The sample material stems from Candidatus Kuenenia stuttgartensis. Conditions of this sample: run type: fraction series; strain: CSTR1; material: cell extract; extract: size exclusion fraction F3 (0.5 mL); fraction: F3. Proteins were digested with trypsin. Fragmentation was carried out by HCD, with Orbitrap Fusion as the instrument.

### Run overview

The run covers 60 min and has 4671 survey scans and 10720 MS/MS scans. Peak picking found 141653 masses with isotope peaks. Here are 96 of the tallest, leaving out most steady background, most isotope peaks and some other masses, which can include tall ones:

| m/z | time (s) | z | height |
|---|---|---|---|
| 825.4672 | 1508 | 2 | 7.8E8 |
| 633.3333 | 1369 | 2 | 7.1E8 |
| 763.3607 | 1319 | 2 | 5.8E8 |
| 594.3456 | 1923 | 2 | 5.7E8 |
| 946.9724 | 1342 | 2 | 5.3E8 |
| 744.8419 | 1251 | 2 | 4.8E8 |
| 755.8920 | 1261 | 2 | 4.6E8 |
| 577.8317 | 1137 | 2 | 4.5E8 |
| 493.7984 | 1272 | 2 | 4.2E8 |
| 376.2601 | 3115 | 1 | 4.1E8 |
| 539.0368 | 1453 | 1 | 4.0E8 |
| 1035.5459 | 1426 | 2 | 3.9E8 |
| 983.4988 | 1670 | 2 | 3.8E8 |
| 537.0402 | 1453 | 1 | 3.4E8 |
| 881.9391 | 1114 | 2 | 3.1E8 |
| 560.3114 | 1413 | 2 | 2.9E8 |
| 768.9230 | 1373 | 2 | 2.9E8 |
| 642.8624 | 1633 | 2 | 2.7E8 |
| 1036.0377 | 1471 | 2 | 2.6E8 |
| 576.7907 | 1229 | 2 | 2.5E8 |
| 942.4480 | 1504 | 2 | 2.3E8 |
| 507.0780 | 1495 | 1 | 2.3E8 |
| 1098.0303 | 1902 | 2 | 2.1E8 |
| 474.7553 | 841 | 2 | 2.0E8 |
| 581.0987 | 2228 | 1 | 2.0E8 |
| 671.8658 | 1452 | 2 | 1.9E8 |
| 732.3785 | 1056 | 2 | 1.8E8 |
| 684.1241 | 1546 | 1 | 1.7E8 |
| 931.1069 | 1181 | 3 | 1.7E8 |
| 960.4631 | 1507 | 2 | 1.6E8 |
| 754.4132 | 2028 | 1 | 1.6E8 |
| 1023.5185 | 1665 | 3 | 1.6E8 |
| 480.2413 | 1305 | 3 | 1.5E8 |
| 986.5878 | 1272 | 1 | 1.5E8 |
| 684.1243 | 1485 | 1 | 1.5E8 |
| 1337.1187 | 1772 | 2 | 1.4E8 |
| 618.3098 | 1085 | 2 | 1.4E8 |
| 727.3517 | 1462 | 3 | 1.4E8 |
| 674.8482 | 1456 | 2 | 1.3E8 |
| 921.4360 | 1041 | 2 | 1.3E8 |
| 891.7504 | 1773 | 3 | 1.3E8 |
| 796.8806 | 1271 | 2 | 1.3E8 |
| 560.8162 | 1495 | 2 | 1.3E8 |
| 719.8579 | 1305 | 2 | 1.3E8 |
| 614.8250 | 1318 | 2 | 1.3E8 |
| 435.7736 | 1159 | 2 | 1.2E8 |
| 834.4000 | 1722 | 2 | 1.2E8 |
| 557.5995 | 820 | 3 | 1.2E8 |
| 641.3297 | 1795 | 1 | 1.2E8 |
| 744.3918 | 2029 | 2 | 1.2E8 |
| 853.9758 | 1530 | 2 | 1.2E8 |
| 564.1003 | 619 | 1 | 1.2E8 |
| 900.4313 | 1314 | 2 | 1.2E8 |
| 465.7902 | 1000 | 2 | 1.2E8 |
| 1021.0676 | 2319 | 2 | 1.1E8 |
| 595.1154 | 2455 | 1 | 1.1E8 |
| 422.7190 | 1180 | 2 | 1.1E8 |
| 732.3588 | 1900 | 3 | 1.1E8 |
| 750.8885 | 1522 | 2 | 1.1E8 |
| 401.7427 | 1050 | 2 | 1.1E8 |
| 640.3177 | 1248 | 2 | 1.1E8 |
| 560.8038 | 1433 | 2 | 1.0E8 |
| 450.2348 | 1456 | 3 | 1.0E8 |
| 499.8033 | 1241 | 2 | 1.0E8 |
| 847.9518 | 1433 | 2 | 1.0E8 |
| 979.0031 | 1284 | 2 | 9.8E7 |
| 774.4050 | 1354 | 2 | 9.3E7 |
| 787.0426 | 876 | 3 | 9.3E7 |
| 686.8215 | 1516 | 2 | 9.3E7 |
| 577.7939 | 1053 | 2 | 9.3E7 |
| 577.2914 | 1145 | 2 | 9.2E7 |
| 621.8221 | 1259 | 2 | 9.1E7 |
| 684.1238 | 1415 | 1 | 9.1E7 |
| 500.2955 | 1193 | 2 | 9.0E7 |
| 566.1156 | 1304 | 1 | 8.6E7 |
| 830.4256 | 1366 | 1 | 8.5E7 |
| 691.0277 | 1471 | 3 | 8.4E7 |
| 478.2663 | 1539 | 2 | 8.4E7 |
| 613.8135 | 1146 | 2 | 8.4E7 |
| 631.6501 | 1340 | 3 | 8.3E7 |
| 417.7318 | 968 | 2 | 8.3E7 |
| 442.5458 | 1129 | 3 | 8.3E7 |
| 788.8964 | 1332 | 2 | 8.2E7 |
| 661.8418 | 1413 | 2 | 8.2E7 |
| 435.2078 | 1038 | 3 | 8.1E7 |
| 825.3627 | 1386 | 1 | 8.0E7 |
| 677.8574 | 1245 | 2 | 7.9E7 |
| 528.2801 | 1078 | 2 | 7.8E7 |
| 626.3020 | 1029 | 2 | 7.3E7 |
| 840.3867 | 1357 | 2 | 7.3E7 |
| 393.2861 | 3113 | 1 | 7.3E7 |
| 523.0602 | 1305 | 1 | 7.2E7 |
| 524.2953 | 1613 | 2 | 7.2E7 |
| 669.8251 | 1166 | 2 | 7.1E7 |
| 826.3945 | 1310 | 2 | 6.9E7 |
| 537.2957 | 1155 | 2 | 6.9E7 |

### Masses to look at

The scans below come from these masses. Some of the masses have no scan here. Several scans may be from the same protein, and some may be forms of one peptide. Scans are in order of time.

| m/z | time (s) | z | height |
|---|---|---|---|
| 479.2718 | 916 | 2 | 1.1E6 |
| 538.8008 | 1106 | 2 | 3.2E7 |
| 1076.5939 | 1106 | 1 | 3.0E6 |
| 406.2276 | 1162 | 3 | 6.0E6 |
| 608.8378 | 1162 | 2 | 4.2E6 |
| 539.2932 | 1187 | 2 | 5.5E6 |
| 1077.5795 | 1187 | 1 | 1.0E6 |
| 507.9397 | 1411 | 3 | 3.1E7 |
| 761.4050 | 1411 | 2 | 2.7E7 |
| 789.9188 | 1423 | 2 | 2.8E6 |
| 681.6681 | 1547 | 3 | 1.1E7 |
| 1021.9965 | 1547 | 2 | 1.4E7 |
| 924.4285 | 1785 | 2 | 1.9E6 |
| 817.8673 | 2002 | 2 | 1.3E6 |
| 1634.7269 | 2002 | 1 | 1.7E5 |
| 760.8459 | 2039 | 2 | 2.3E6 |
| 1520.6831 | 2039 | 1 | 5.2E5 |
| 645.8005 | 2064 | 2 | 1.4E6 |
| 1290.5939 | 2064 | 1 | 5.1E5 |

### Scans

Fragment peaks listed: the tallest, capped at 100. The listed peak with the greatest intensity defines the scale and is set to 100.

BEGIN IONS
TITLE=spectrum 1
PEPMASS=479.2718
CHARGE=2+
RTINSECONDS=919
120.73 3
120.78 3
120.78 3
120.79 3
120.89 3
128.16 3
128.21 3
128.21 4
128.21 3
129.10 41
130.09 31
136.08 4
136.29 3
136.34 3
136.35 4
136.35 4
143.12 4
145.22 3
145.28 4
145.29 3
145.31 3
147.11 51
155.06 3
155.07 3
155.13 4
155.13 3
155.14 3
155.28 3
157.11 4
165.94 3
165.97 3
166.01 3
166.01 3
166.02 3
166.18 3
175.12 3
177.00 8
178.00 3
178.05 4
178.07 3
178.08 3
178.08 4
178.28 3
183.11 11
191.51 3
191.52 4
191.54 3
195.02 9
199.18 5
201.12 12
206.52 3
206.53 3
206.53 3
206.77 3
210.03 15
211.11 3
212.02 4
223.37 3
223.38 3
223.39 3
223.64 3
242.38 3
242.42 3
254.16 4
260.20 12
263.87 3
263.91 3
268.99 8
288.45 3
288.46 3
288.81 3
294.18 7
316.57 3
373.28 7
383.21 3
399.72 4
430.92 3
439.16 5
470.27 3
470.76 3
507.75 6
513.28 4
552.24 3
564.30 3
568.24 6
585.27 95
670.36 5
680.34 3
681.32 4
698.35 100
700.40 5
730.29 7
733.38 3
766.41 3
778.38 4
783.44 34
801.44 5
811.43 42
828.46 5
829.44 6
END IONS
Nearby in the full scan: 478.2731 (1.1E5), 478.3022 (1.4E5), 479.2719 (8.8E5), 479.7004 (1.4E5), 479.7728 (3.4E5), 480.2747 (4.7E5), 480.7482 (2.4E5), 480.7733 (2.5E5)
Sequence: RPESDLIK
Assignment confidence: 0.99
Other contenders: nothing close
Peak labels: 129.10 = y1-18, 130.09 = y1-17, 147.11 = y1, 254.16 = b2, 260.20 = y2, 373.28 = y3, 383.21 = b3, 470.27 = p-18^2+, 470.76 = p-17^2+, 568.24 = b5-17, 585.27 = b5, 670.36 = a6, 680.34 = b6-18, 681.32 = b6-17, 698.35 = b6, 783.44 = a7, 801.44 = y7, 811.43 = b7

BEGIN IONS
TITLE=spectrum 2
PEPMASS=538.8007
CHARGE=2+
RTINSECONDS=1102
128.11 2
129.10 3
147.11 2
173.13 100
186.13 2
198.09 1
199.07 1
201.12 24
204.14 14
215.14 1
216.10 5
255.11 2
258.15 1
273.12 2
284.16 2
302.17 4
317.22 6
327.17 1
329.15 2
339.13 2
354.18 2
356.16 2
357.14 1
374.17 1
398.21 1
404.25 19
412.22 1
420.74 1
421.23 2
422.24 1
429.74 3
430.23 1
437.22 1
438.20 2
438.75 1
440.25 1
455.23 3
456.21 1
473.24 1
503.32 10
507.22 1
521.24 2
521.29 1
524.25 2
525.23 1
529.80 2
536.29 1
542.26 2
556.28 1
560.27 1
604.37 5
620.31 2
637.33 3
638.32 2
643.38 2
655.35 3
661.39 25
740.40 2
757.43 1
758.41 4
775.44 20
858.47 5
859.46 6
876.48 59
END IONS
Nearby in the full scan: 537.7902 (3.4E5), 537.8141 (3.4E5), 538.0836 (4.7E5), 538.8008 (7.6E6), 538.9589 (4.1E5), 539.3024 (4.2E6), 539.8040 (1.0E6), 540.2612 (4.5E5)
Sequence: SITNGTVSIGK
Assignment confidence: 0.99
Other contenders: nothing close
Peak labels: 129.10 = y1-18, 147.11 = y1, 173.13 = a2, 186.13 = y2-18, 198.09 = int TN-18, 201.12 = b2, 204.14 = y2, 215.14 = int IT, 216.10 = int TN, 255.11 = int TNG-18, 258.15 = int GTV, 273.12 = int TNG, 284.16 = b3-18, 302.17 = b3, 317.22 = y3, 374.17 = int TNGT, 398.21 = b4-18, 404.25 = y4, 429.74 = y9-18^2+, 430.23 = y9-17^2+, 438.75 = y9^2+, 455.23 = b5-18, 456.21 = b5-17, 473.24 = b5, 503.32 = y5, 529.80 = p-18^2+, 556.28 = b6-18, 604.37 = y6, 643.38 = y7-18, 655.35 = b7-18, 661.39 = y7, 757.43 = y8-18, 758.41 = y8-17, 775.44 = y8, 858.47 = y9-18, 859.46 = y9-17, 876.48 = y9

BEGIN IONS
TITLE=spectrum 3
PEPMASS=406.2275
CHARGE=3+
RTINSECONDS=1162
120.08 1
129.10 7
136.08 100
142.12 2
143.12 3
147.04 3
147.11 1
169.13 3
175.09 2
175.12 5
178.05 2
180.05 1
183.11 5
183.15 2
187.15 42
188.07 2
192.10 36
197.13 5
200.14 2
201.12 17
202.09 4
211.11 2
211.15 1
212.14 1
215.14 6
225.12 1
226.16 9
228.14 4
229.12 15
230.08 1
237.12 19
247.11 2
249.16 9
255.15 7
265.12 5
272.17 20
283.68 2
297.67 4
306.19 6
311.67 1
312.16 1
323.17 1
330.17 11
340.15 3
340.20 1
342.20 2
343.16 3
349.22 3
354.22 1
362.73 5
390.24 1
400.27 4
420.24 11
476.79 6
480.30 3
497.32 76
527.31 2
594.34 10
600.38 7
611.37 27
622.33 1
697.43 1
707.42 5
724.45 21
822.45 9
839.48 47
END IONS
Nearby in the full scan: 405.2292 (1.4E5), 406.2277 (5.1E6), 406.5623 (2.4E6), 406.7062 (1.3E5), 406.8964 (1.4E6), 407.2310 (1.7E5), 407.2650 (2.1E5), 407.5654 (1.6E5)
Sequence: YTIDLNPKPR
Assignment confidence: 0.99
Other contenders: nothing close
Peak labels: 136.08 = imm Y, 175.12 = y1, 187.15 = int TI-28, 197.13 = int TI-18, 200.14 = int LN-28, 201.12 = int ID-28, 215.14 = int TI, 226.16 = int PK, 228.14 = int LN, 229.12 = int ID, 237.12 = a2, 247.11 = b2-18, 249.16 = y4^2+, 255.15 = y2-17, 265.12 = b2, 272.17 = y2, 297.67 = y5-17^2+, 306.19 = y5^2+, 312.16 = int TID-18, 330.17 = int TID, 340.20 = int NPK, 342.20 = int IDL, 343.16 = int DLN, 354.22 = y6-17^2+, 362.73 = y6^2+, 400.27 = y3, 420.24 = y7^2+, 476.79 = y8^2+, 480.30 = y4-17, 497.32 = y4, 527.31 = y9^2+, 594.34 = y5-17, 611.37 = y5, 707.42 = y6-17, 724.45 = y6, 822.45 = y7-17, 839.48 = y7

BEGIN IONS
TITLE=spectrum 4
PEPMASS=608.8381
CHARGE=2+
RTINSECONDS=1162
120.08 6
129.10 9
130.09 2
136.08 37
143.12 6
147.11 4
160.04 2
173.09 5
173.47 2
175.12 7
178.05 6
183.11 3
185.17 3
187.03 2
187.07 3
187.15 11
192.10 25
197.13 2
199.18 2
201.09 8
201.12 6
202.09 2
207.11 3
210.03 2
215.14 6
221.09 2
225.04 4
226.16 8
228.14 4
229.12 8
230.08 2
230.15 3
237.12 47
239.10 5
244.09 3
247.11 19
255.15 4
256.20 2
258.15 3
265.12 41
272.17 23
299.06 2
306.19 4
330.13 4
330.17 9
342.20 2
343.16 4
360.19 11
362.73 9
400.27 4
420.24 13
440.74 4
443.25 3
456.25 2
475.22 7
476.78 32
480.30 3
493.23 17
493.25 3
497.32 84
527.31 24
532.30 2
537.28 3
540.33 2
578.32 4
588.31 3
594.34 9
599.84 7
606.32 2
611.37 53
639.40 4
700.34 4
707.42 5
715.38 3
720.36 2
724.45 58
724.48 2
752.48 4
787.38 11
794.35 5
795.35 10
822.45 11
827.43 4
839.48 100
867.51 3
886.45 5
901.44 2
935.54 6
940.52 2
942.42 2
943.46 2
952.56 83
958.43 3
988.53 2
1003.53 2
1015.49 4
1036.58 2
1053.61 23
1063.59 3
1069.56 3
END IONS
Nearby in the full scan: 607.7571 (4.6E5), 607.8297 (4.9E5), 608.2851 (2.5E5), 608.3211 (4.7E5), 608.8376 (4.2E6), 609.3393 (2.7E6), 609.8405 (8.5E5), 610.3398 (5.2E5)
Same neutral mass as scan 3, in a different charge state and at about the same time. Shared peaks include that scan's y5, y5^2+, y6, y6^2+, y7, y7^2+, y8^2+ and y9^2+.
Sequence: YTIDLNPKPR
Assignment confidence: 0.99
Other contenders: nothing close
Peak labels: 136.08 = imm Y, 175.12 = y1, 187.15 = int TI-28, 197.13 = int TI-18, 201.12 = int ID-28, 215.14 = int TI, 226.16 = int PK, 228.14 = int LN, 229.12 = int ID, 237.12 = a2, 247.11 = b2-18, 255.15 = y2-17, 265.12 = b2, 272.17 = y2, 306.19 = y5^2+, 330.17 = int TID, 342.20 = int IDL, 343.16 = int DLN, 360.19 = b3-18, 362.73 = y6^2+, 400.27 = y3, 420.24 = y7^2+, 443.25 = int TIDL, 456.25 = int IDLN, 475.22 = b4-18, 476.78 = y8^2+, 480.30 = y4-17, 493.23 = b4, 497.32 = y4, 527.31 = y9^2+, 578.32 = a5, 588.31 = b5-18, 594.34 = y5-17, 599.84 = p-18^2+, 606.32 = b5, 611.37 = y5, 707.42 = y6-17, 720.36 = b6, 724.45 = y6, 822.45 = y7-17, 839.48 = y7, 935.54 = y8-17, 952.56 = y8, 1036.58 = y9-17, 1053.61 = y9

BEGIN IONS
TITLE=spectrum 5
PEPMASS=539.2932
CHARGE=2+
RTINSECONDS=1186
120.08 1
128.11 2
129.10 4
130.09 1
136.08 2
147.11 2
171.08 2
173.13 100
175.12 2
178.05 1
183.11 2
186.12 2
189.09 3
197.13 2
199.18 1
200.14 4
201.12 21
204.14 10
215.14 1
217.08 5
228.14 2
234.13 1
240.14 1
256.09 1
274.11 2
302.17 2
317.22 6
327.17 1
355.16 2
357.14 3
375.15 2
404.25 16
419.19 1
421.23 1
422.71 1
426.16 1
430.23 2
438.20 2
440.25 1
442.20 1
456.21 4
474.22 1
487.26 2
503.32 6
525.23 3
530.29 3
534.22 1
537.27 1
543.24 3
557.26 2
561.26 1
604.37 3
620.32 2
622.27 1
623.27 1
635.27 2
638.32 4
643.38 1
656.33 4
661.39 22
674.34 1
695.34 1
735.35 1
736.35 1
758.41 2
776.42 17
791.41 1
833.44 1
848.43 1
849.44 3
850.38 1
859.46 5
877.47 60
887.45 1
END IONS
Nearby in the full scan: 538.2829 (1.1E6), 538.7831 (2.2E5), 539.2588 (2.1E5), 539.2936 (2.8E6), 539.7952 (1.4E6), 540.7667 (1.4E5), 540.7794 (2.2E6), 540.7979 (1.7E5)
Compared with scan 2, the neutral mass is about 0.98 Da heavier. The peaks in common include that scan's b3, y1, y2, y3, y4, y5, y6 and y7. Moved by the same mass: that scan's b5 to 474.22, y8 to 776.42, y9 to 877.47.
Sequence: SITN(+0.98)GTVSIGK
Assignment confidence: 0.99
Other contenders: nothing close
Peak labels: 129.10 = y1-18, 130.09 = y1-17, 147.11 = y1, 173.13 = a2, 183.11 = b2-18, 186.12 = y2-18, 189.09 = int TN(+0.98)-28, 197.13 = int IT-18, 201.12 = b2, 204.14 = y2, 215.14 = int IT, 217.08 = int TN(+0.98), 256.09 = int TN(+0.98)G-18, 274.11 = int TN(+0.98)G, 302.17 = b3, 317.22 = y3, 375.15 = int TN(+0.98)GT, 404.25 = y4, 430.23 = y9-18^2+, 456.21 = b5-18, 474.22 = b5, 487.26 = y10-17^2+, 503.32 = y5, 530.29 = p-18^2+, 557.26 = b6-18, 604.37 = y6, 643.38 = y7-18, 656.33 = b7-18, 661.39 = y7, 674.34 = b7, 758.41 = y8-18, 776.42 = y8, 859.46 = y9-18, 877.47 = y9

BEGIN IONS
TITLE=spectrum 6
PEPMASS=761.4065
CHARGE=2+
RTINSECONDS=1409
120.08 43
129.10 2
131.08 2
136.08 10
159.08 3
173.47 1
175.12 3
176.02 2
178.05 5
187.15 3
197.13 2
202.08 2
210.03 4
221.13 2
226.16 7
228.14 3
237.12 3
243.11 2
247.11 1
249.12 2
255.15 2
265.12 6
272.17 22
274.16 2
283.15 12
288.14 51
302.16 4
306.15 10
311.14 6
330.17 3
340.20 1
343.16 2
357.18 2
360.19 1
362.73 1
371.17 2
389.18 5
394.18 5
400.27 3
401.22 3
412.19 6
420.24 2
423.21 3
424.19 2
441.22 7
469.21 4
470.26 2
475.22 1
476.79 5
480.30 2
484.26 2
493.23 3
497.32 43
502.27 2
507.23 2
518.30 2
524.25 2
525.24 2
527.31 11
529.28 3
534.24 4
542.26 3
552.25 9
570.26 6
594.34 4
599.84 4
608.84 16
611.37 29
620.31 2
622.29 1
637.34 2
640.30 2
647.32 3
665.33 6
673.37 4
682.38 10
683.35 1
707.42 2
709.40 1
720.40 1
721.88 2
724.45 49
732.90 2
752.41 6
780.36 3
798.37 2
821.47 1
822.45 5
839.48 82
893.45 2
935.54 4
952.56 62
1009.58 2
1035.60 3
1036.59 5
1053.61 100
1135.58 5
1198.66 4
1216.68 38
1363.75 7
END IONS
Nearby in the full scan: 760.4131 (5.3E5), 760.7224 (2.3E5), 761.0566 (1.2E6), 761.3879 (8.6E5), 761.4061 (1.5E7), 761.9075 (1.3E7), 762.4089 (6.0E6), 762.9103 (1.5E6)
Compared with scan 4, this peptide measures about 305.14 Da heavier. Recurring here: scan 4's y6, y6^2+, y7, y7^2+, y8, y8^2+, y9 and y9^2+. Shifted by that mass: scan 4's b2 to 570.26 (b5 here), b4 to 798.37 (b7 here).
Sequence: GTFYTIDLNPKPR
Assignment confidence: 0.99
Other contenders: nothing close
Peak labels: 120.08 = imm F, 131.08 = a2, 136.08 = imm Y, 159.08 = b2, 175.12 = y1, 221.13 = int TF-28, 226.16 = int PK, 228.14 = int LN, 237.12 = int YT-28, 247.11 = int YT-18, 249.12 = int TF, 255.15 = y2-17, 265.12 = int YT, 272.17 = y2, 283.15 = int FY-28, 288.14 = b3-18, 306.15 = b3, 311.14 = int FY, 330.17 = int TID, 340.20 = int NPK, 343.16 = int DLN, 362.73 = y6^2+, 394.18 = int TFY-18, 400.27 = y3, 412.19 = int TFY, 420.24 = y7^2+, 441.22 = a4, 469.21 = b4, 476.79 = y8^2+, 480.30 = y4-17, 493.23 = int YTID, 497.32 = y4, 518.30 = y9-18^2+, 527.31 = y9^2+, 542.26 = a5, 552.25 = b5-18, 570.26 = b5, 594.34 = y5-17, 599.84 = y10-18^2+, 608.84 = y10^2+, 611.37 = y5, 665.33 = b6-18, 673.37 = y11-18^2+, 682.38 = y11^2+, 683.35 = b6, 707.42 = y6-17, 724.45 = y6, 732.90 = y12^2+, 752.41 = p-18^2+, 780.36 = b7-18, 798.37 = b7, 821.47 = y7-18, 822.45 = y7-17, 839.48 = y7, 893.45 = b8-18, 935.54 = y8-17, 952.56 = y8, 1035.60 = y9-18, 1036.59 = y9-17, 1053.61 = y9, 1198.66 = y10-18, 1216.68 = y10, 1363.75 = y11

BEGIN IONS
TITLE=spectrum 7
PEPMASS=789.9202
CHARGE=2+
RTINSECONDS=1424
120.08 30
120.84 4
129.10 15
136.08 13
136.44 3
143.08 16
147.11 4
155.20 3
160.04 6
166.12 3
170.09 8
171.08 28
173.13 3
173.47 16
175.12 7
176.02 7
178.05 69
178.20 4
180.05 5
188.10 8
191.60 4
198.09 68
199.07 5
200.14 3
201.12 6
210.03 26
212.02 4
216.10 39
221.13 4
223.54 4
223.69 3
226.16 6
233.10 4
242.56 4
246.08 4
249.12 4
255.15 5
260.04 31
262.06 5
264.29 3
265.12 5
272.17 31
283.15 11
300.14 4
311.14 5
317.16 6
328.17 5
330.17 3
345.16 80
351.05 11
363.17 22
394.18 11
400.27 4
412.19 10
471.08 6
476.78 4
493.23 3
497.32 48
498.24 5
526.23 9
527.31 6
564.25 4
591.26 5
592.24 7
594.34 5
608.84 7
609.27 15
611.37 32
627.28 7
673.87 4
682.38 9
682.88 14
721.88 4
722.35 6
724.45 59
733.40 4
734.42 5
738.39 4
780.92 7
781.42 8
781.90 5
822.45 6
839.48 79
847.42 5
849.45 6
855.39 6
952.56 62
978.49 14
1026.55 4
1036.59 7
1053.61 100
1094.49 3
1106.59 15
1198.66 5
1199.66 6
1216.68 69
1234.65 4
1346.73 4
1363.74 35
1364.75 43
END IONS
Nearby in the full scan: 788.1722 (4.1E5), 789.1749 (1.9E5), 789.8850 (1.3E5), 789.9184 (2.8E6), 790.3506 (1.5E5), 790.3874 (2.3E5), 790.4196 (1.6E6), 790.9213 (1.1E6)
Against scan 6, the neutral mass is about 57.03 Da heavier. Recurring here: that scan's y8, y8^2+, y9, y9^2+, y10, y10^2+, y11 and y11^2+. Moved by the same mass: that scan's b2 to 216.10, b3 to 363.17, b4 to 526.23, b5 to 627.28, b7 to 855.39.
Sequence: (+57.02)-GTFYTIDLNPKPR
Assignment confidence: 0.70
Other contenders: nothing close
Peak labels: 120.08 = imm F, 136.08 = imm Y, 175.12 = y1, 188.10 = a2, 198.09 = b2-18, 216.10 = b2, 221.13 = int TF-28, 226.16 = int PK, 249.12 = int TF, 255.15 = y2-17, 265.12 = int YT, 272.17 = y2, 283.15 = int FY-28, 311.14 = int FY, 330.17 = int TID, 345.16 = b3-18, 363.17 = b3, 394.18 = int TFY-18, 400.27 = y3, 412.19 = int TFY, 476.78 = y8^2+, 493.23 = int YTID, 497.32 = y4, 498.24 = a4, 526.23 = b4, 527.31 = y9^2+, 594.34 = y5-17, 608.84 = y10^2+, 609.27 = b5-18, 611.37 = y5, 627.28 = b5, 682.38 = y11^2+, 682.88 = y11^2+ iso1, 722.35 = b6-18, 724.45 = y6, 780.92 = p-18^2+, 781.42 = p-18^2+ iso1, 822.45 = y7-17, 839.48 = y7, 855.39 = b7, 952.56 = y8, 1036.59 = y9-17, 1053.61 = y9, 1198.66 = y10-18, 1199.66 = y10-18 iso1, 1216.68 = y10, 1363.74 = y11, 1364.75 = y11 iso1

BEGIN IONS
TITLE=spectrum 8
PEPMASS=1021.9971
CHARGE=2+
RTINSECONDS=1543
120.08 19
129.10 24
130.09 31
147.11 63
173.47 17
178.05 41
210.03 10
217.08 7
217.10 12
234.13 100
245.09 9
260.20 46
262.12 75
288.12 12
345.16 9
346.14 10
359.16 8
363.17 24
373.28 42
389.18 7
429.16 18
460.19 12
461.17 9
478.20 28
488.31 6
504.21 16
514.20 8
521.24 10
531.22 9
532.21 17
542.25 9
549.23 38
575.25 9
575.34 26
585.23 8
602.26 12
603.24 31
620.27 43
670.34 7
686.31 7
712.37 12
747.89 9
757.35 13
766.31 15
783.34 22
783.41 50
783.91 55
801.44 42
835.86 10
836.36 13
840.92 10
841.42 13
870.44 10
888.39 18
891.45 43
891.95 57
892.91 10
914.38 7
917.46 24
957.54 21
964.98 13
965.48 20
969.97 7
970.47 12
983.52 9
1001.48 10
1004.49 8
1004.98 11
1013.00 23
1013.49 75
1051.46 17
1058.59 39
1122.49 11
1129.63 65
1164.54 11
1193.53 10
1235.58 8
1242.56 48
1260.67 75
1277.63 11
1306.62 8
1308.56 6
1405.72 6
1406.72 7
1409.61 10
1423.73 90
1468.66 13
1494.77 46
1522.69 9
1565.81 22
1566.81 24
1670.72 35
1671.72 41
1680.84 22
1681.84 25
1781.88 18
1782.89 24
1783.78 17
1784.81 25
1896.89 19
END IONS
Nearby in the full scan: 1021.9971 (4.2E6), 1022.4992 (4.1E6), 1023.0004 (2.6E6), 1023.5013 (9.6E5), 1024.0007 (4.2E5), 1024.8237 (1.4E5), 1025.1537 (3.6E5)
Against scan 1, this peptide measures about 1085.45 Da heavier. Shared peaks include scan 1's y1, y2, y3 and y7. Shifted by that mass: scan 1's b3 to 1468.66 (b13 here), b5 to 1670.72 (b15 here), b7 to 1896.89 (b17 here).
Sequence: NFTDAAYMATRPESDLIK
Assignment confidence: 0.99
Other contenders: nothing close
Peak labels: 120.08 = imm F, 129.10 = y1-18, 130.09 = y1-17, 147.11 = y1, 217.08 = int TD, 234.13 = a2, 245.09 = b2-17, 260.20 = y2, 262.12 = b2, 288.12 = int TDA, 345.16 = b3-18, 346.14 = b3-17, 359.16 = int TDAA, 363.17 = b3, 373.28 = y3, 429.16 = int PESD, 460.19 = b4-18, 461.17 = b4-17, 478.20 = b4, 488.31 = y4, 521.24 = a5, 531.22 = b5-18, 532.21 = b5-17, 542.25 = int PESDL, 549.23 = b5, 575.34 = y5, 602.26 = b6-18, 603.24 = b6-17, 620.27 = b6, 712.37 = y12^2+, 747.89 = y13^2+, 766.31 = b7-17, 783.34 = b7, 783.41 = y14^2+, 783.91 = y14^2+ iso1, 801.44 = y7, 835.86 = b15^2+, 836.36 = b15^2+ iso1, 840.92 = y15^2+, 841.42 = y15^2+ iso1, 891.45 = y16^2+, 891.95 = y16^2+ iso1, 914.38 = b8, 957.54 = y8, 964.98 = y17^2+, 965.48 = y17^2+ iso1, 1013.00 = p-18^2+, 1013.49 = p-17^2+, 1058.59 = y9, 1129.63 = y10, 1242.56 = b11, 1260.67 = y11, 1405.72 = y12-18, 1406.72 = y12-17, 1423.73 = y12, 1468.66 = b13, 1494.77 = y13, 1565.81 = y14, 1566.81 = y14 iso1, 1670.72 = b15, 1671.72 = b15 iso1, 1680.84 = y15, 1681.84 = y15 iso1, 1781.88 = y16, 1782.89 = y16 iso1, 1896.89 = b17

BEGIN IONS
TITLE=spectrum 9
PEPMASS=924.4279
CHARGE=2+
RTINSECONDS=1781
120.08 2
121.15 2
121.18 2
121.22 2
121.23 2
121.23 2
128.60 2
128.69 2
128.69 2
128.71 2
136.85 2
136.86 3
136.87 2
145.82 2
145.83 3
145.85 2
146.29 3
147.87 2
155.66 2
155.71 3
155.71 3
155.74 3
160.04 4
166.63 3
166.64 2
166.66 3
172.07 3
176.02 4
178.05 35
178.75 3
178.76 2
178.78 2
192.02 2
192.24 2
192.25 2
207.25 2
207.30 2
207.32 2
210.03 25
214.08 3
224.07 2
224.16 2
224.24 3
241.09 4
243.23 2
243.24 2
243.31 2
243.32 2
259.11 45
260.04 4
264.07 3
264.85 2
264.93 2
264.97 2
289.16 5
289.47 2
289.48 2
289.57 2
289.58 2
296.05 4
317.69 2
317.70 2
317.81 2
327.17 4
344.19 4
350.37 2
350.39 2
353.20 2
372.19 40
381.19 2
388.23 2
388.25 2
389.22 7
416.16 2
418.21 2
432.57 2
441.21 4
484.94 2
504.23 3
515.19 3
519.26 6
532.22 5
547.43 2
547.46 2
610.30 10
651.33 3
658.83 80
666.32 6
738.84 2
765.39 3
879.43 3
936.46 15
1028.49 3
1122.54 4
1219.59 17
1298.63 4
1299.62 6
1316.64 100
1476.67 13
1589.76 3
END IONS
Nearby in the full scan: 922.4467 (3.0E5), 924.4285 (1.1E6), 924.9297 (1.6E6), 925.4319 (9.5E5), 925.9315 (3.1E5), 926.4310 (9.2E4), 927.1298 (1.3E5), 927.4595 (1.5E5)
Sequence: (+57.02)-SNLC(+57.02)PPWGNVFTENR
Assignment confidence: 0.70
Other contenders: nothing close
Peak labels: 120.08 = imm F, 172.07 = int GN, 241.09 = b2-18, 259.11 = b2, 289.16 = y2, 344.19 = a3, 372.19 = b3, 381.19 = int PPW, 418.21 = y3, 504.23 = a4, 515.19 = b4-17, 519.26 = y4, 532.22 = b4, 610.30 = y10^2+, 651.33 = int PPWGNV, 658.83 = y11^2+, 666.32 = y5, 738.84 = y12^2+, 765.39 = y6, 879.43 = y7, 936.46 = y8, 1122.54 = y9, 1219.59 = y10, 1298.63 = y11-18, 1299.62 = y11-17, 1316.64 = y11, 1476.67 = y12, 1589.76 = y13

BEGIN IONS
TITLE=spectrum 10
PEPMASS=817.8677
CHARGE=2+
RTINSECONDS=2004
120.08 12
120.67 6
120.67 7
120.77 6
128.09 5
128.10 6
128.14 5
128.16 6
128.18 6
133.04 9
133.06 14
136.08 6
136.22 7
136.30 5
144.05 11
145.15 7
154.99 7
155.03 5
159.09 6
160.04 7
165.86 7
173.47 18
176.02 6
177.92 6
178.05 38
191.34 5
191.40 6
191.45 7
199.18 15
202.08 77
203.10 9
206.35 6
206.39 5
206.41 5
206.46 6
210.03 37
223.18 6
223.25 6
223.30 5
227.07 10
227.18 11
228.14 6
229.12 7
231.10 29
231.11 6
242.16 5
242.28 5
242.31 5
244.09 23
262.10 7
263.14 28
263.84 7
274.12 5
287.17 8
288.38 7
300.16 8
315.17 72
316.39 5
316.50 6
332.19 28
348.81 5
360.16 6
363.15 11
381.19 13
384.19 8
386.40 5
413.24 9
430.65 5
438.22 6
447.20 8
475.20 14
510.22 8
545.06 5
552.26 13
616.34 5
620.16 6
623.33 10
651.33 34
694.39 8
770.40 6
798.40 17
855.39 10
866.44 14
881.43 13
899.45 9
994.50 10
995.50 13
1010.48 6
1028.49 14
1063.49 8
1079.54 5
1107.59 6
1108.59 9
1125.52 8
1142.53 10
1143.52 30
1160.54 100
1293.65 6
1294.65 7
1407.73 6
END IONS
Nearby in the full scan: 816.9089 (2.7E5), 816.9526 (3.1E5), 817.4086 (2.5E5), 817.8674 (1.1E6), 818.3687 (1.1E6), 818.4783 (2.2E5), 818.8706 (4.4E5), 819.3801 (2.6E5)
Sequence: SNLC(+57.02)PPWGNVFTEN
Assignment confidence: 0.99
Other contenders: nothing close
Peak labels: 120.08 = imm F, 133.04 = imm C(cam), 133.06 = y1, 159.09 = imm W, 202.08 = b2, 244.09 = y2-18, 262.10 = y2, 287.17 = a3, 315.17 = b3, 363.15 = y3, 381.19 = int PPW, 438.22 = int PPWG, 447.20 = a4, 475.20 = b4, 510.22 = y4, 552.26 = int PPWGN, 651.33 = int PPWGNV, 855.39 = b7, 1063.49 = y9, 1125.52 = b10, 1142.53 = y10-18, 1143.52 = y10-17, 1160.54 = y10

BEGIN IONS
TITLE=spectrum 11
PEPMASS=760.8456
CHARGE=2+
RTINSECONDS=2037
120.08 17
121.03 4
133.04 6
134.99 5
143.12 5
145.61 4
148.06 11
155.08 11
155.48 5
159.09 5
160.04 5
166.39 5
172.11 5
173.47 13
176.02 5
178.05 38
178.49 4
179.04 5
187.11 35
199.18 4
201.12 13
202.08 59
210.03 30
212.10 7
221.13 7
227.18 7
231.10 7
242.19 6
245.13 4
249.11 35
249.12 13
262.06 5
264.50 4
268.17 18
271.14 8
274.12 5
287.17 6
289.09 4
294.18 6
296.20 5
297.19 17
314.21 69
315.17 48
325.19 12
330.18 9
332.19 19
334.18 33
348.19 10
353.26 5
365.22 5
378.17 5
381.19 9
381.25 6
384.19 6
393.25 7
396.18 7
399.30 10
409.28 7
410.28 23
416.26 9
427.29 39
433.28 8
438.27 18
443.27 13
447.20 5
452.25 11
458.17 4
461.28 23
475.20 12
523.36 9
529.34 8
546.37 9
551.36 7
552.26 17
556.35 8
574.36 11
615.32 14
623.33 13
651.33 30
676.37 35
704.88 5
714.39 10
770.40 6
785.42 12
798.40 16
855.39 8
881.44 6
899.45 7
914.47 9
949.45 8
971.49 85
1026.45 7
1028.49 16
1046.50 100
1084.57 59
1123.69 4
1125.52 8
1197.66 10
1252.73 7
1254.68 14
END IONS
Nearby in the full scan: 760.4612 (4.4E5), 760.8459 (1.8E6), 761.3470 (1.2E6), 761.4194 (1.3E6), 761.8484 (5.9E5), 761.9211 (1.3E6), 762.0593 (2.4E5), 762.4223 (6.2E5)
Against scan 10, this peptide measures about 114.04 Da lighter. Shared peaks include scan 10's b2, b3, b4, b7 and b10. Shifted by that mass: that scan's y2 to 148.06 (y1 here), y3 to 249.11 (y2 here), y4 to 396.18 (y3 here), y9 to 949.45 (y8 here), y10 to 1046.50 (y9 here).
Sequence: SNLC(+57.02)PPWGNVFTE
Assignment confidence: 0.99
Other contenders: nothing close
Peak labels: 120.08 = imm F, 133.04 = imm C(cam), 148.06 = y1, 159.09 = imm W, 202.08 = b2, 231.10 = y2-18, 249.11 = y2, 271.14 = int GNV, 287.17 = a3, 315.17 = b3, 330.18 = int VFT-18, 348.19 = int VFT, 378.17 = y3-18, 381.19 = int PPW, 396.18 = y3, 447.20 = a4, 458.17 = b4-17, 475.20 = b4, 552.26 = int PPWGN, 651.33 = int PPWGNV, 855.39 = b7, 949.45 = y8, 1026.45 = b9, 1028.49 = y9-18, 1046.50 = y9, 1125.52 = b10

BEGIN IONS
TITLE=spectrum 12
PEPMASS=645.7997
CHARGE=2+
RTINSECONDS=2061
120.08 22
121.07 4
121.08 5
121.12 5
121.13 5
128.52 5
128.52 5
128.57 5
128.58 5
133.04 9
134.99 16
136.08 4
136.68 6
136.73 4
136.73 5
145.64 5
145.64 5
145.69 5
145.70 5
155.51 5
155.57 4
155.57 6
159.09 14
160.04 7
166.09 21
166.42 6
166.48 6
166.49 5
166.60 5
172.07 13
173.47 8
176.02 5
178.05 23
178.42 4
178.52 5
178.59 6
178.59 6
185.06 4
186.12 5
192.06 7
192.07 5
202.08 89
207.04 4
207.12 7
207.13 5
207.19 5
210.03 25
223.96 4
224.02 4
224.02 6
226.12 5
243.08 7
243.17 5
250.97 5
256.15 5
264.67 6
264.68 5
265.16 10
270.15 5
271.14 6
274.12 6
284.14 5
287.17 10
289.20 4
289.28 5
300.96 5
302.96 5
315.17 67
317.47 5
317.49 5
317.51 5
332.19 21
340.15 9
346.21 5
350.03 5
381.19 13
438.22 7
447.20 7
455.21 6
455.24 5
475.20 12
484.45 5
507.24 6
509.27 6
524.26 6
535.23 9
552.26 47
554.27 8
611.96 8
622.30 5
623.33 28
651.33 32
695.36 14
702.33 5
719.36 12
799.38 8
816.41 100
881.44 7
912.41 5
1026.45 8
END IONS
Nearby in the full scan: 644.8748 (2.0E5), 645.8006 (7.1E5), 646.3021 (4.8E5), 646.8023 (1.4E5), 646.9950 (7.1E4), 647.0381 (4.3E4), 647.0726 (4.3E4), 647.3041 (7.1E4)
Compared with scan 11, the neutral mass is about 230.09 Da lighter. Recurring here: scan 11's b2, b3, b4 and b9. Shifted by that mass: scan 11's y3 to 166.09 (y1 here), y8 to 719.36 (y6 here), y9 to 816.41 (y7 here).
Sequence: SNLC(+57.02)PPWGNVF
Assignment confidence: 0.99
Other contenders: nothing close
Peak labels: 120.08 = imm F, 133.04 = imm C(cam), 159.09 = imm W, 166.09 = y1, 185.06 = b2-17, 202.08 = b2, 265.16 = y2, 271.14 = int GNV, 287.17 = a3, 315.17 = b3, 381.19 = int PPW, 438.22 = int PPWG, 447.20 = a4, 455.21 = int PWGN, 475.20 = b4, 552.26 = int PPWGN, 554.27 = int PWGNV, 622.30 = y5, 651.33 = int PPWGNV, 702.33 = y6-17, 719.36 = y6, 799.38 = y7-17, 816.41 = y7, 912.41 = b8, 1026.45 = b9

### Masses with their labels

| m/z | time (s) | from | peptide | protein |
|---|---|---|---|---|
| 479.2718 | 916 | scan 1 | RPESDLIK | Putative (Monoheme) protein (A0A6G7GLE1) |
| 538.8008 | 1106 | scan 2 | SITNGTVSIGK | Putative (Monoheme) protein (A0A6G7GLE1) |
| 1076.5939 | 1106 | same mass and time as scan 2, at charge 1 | SITNGTVSIGK | Putative (Monoheme) protein (A0A6G7GLE1) |
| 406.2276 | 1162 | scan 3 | YTIDLNPKPR | Putative (Monoheme) protein (A0A6G7GLE1) |
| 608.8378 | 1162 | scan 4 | YTIDLNPKPR | Putative (Monoheme) protein (A0A6G7GLE1) |
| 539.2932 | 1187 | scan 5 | SITN(+0.98)GTVSIGK | Putative (Monoheme) protein (A0A6G7GLE1) |
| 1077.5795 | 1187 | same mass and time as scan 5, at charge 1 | SITN(+0.98)GTVSIGK | Putative (Monoheme) protein (A0A6G7GLE1) |
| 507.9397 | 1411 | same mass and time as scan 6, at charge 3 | GTFYTIDLNPKPR | Putative (Monoheme) protein (A0A6G7GLE1) |
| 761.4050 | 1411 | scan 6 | GTFYTIDLNPKPR | Putative (Monoheme) protein (A0A6G7GLE1) |
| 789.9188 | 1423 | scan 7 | (+57.02)-GTFYTIDLNPKPR (uncertain) | Putative (Monoheme) protein (A0A6G7GLE1), if the peptide is right |
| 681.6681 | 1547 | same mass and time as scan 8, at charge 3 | NFTDAAYMATRPESDLIK | Putative (Monoheme) protein (A0A6G7GLE1) |
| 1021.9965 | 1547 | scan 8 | NFTDAAYMATRPESDLIK | Putative (Monoheme) protein (A0A6G7GLE1) |
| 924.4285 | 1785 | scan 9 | (+57.02)-SNLC(+57.02)PPWGNVFTENR (uncertain) | Putative (Monoheme) protein (A0A6G7GLE1), if the peptide is right |
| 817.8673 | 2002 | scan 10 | SNLC(+57.02)PPWGNVFTEN | Putative (Monoheme) protein (A0A6G7GLE1) |
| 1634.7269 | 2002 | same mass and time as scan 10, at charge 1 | SNLC(+57.02)PPWGNVFTEN | Putative (Monoheme) protein (A0A6G7GLE1) |
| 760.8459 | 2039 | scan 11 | SNLC(+57.02)PPWGNVFTE | Putative (Monoheme) protein (A0A6G7GLE1) |
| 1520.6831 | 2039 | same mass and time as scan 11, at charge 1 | SNLC(+57.02)PPWGNVFTE | Putative (Monoheme) protein (A0A6G7GLE1) |
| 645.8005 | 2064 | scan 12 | SNLC(+57.02)PPWGNVF | Putative (Monoheme) protein (A0A6G7GLE1) |
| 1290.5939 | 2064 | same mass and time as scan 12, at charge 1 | SNLC(+57.02)PPWGNVF | Putative (Monoheme) protein (A0A6G7GLE1) |

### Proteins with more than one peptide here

- Scans 1, 2, 3, 4, 5, 6, 8, 10, 11 and 12: 8 peptides of Putative (Monoheme) protein (KsCSTR_07930, A0A6G7GLE1, Kuenenia stuttgartiensis). These scans cover residues 64-119 of its 188 residues. Scans 7 and 9 may belong here too.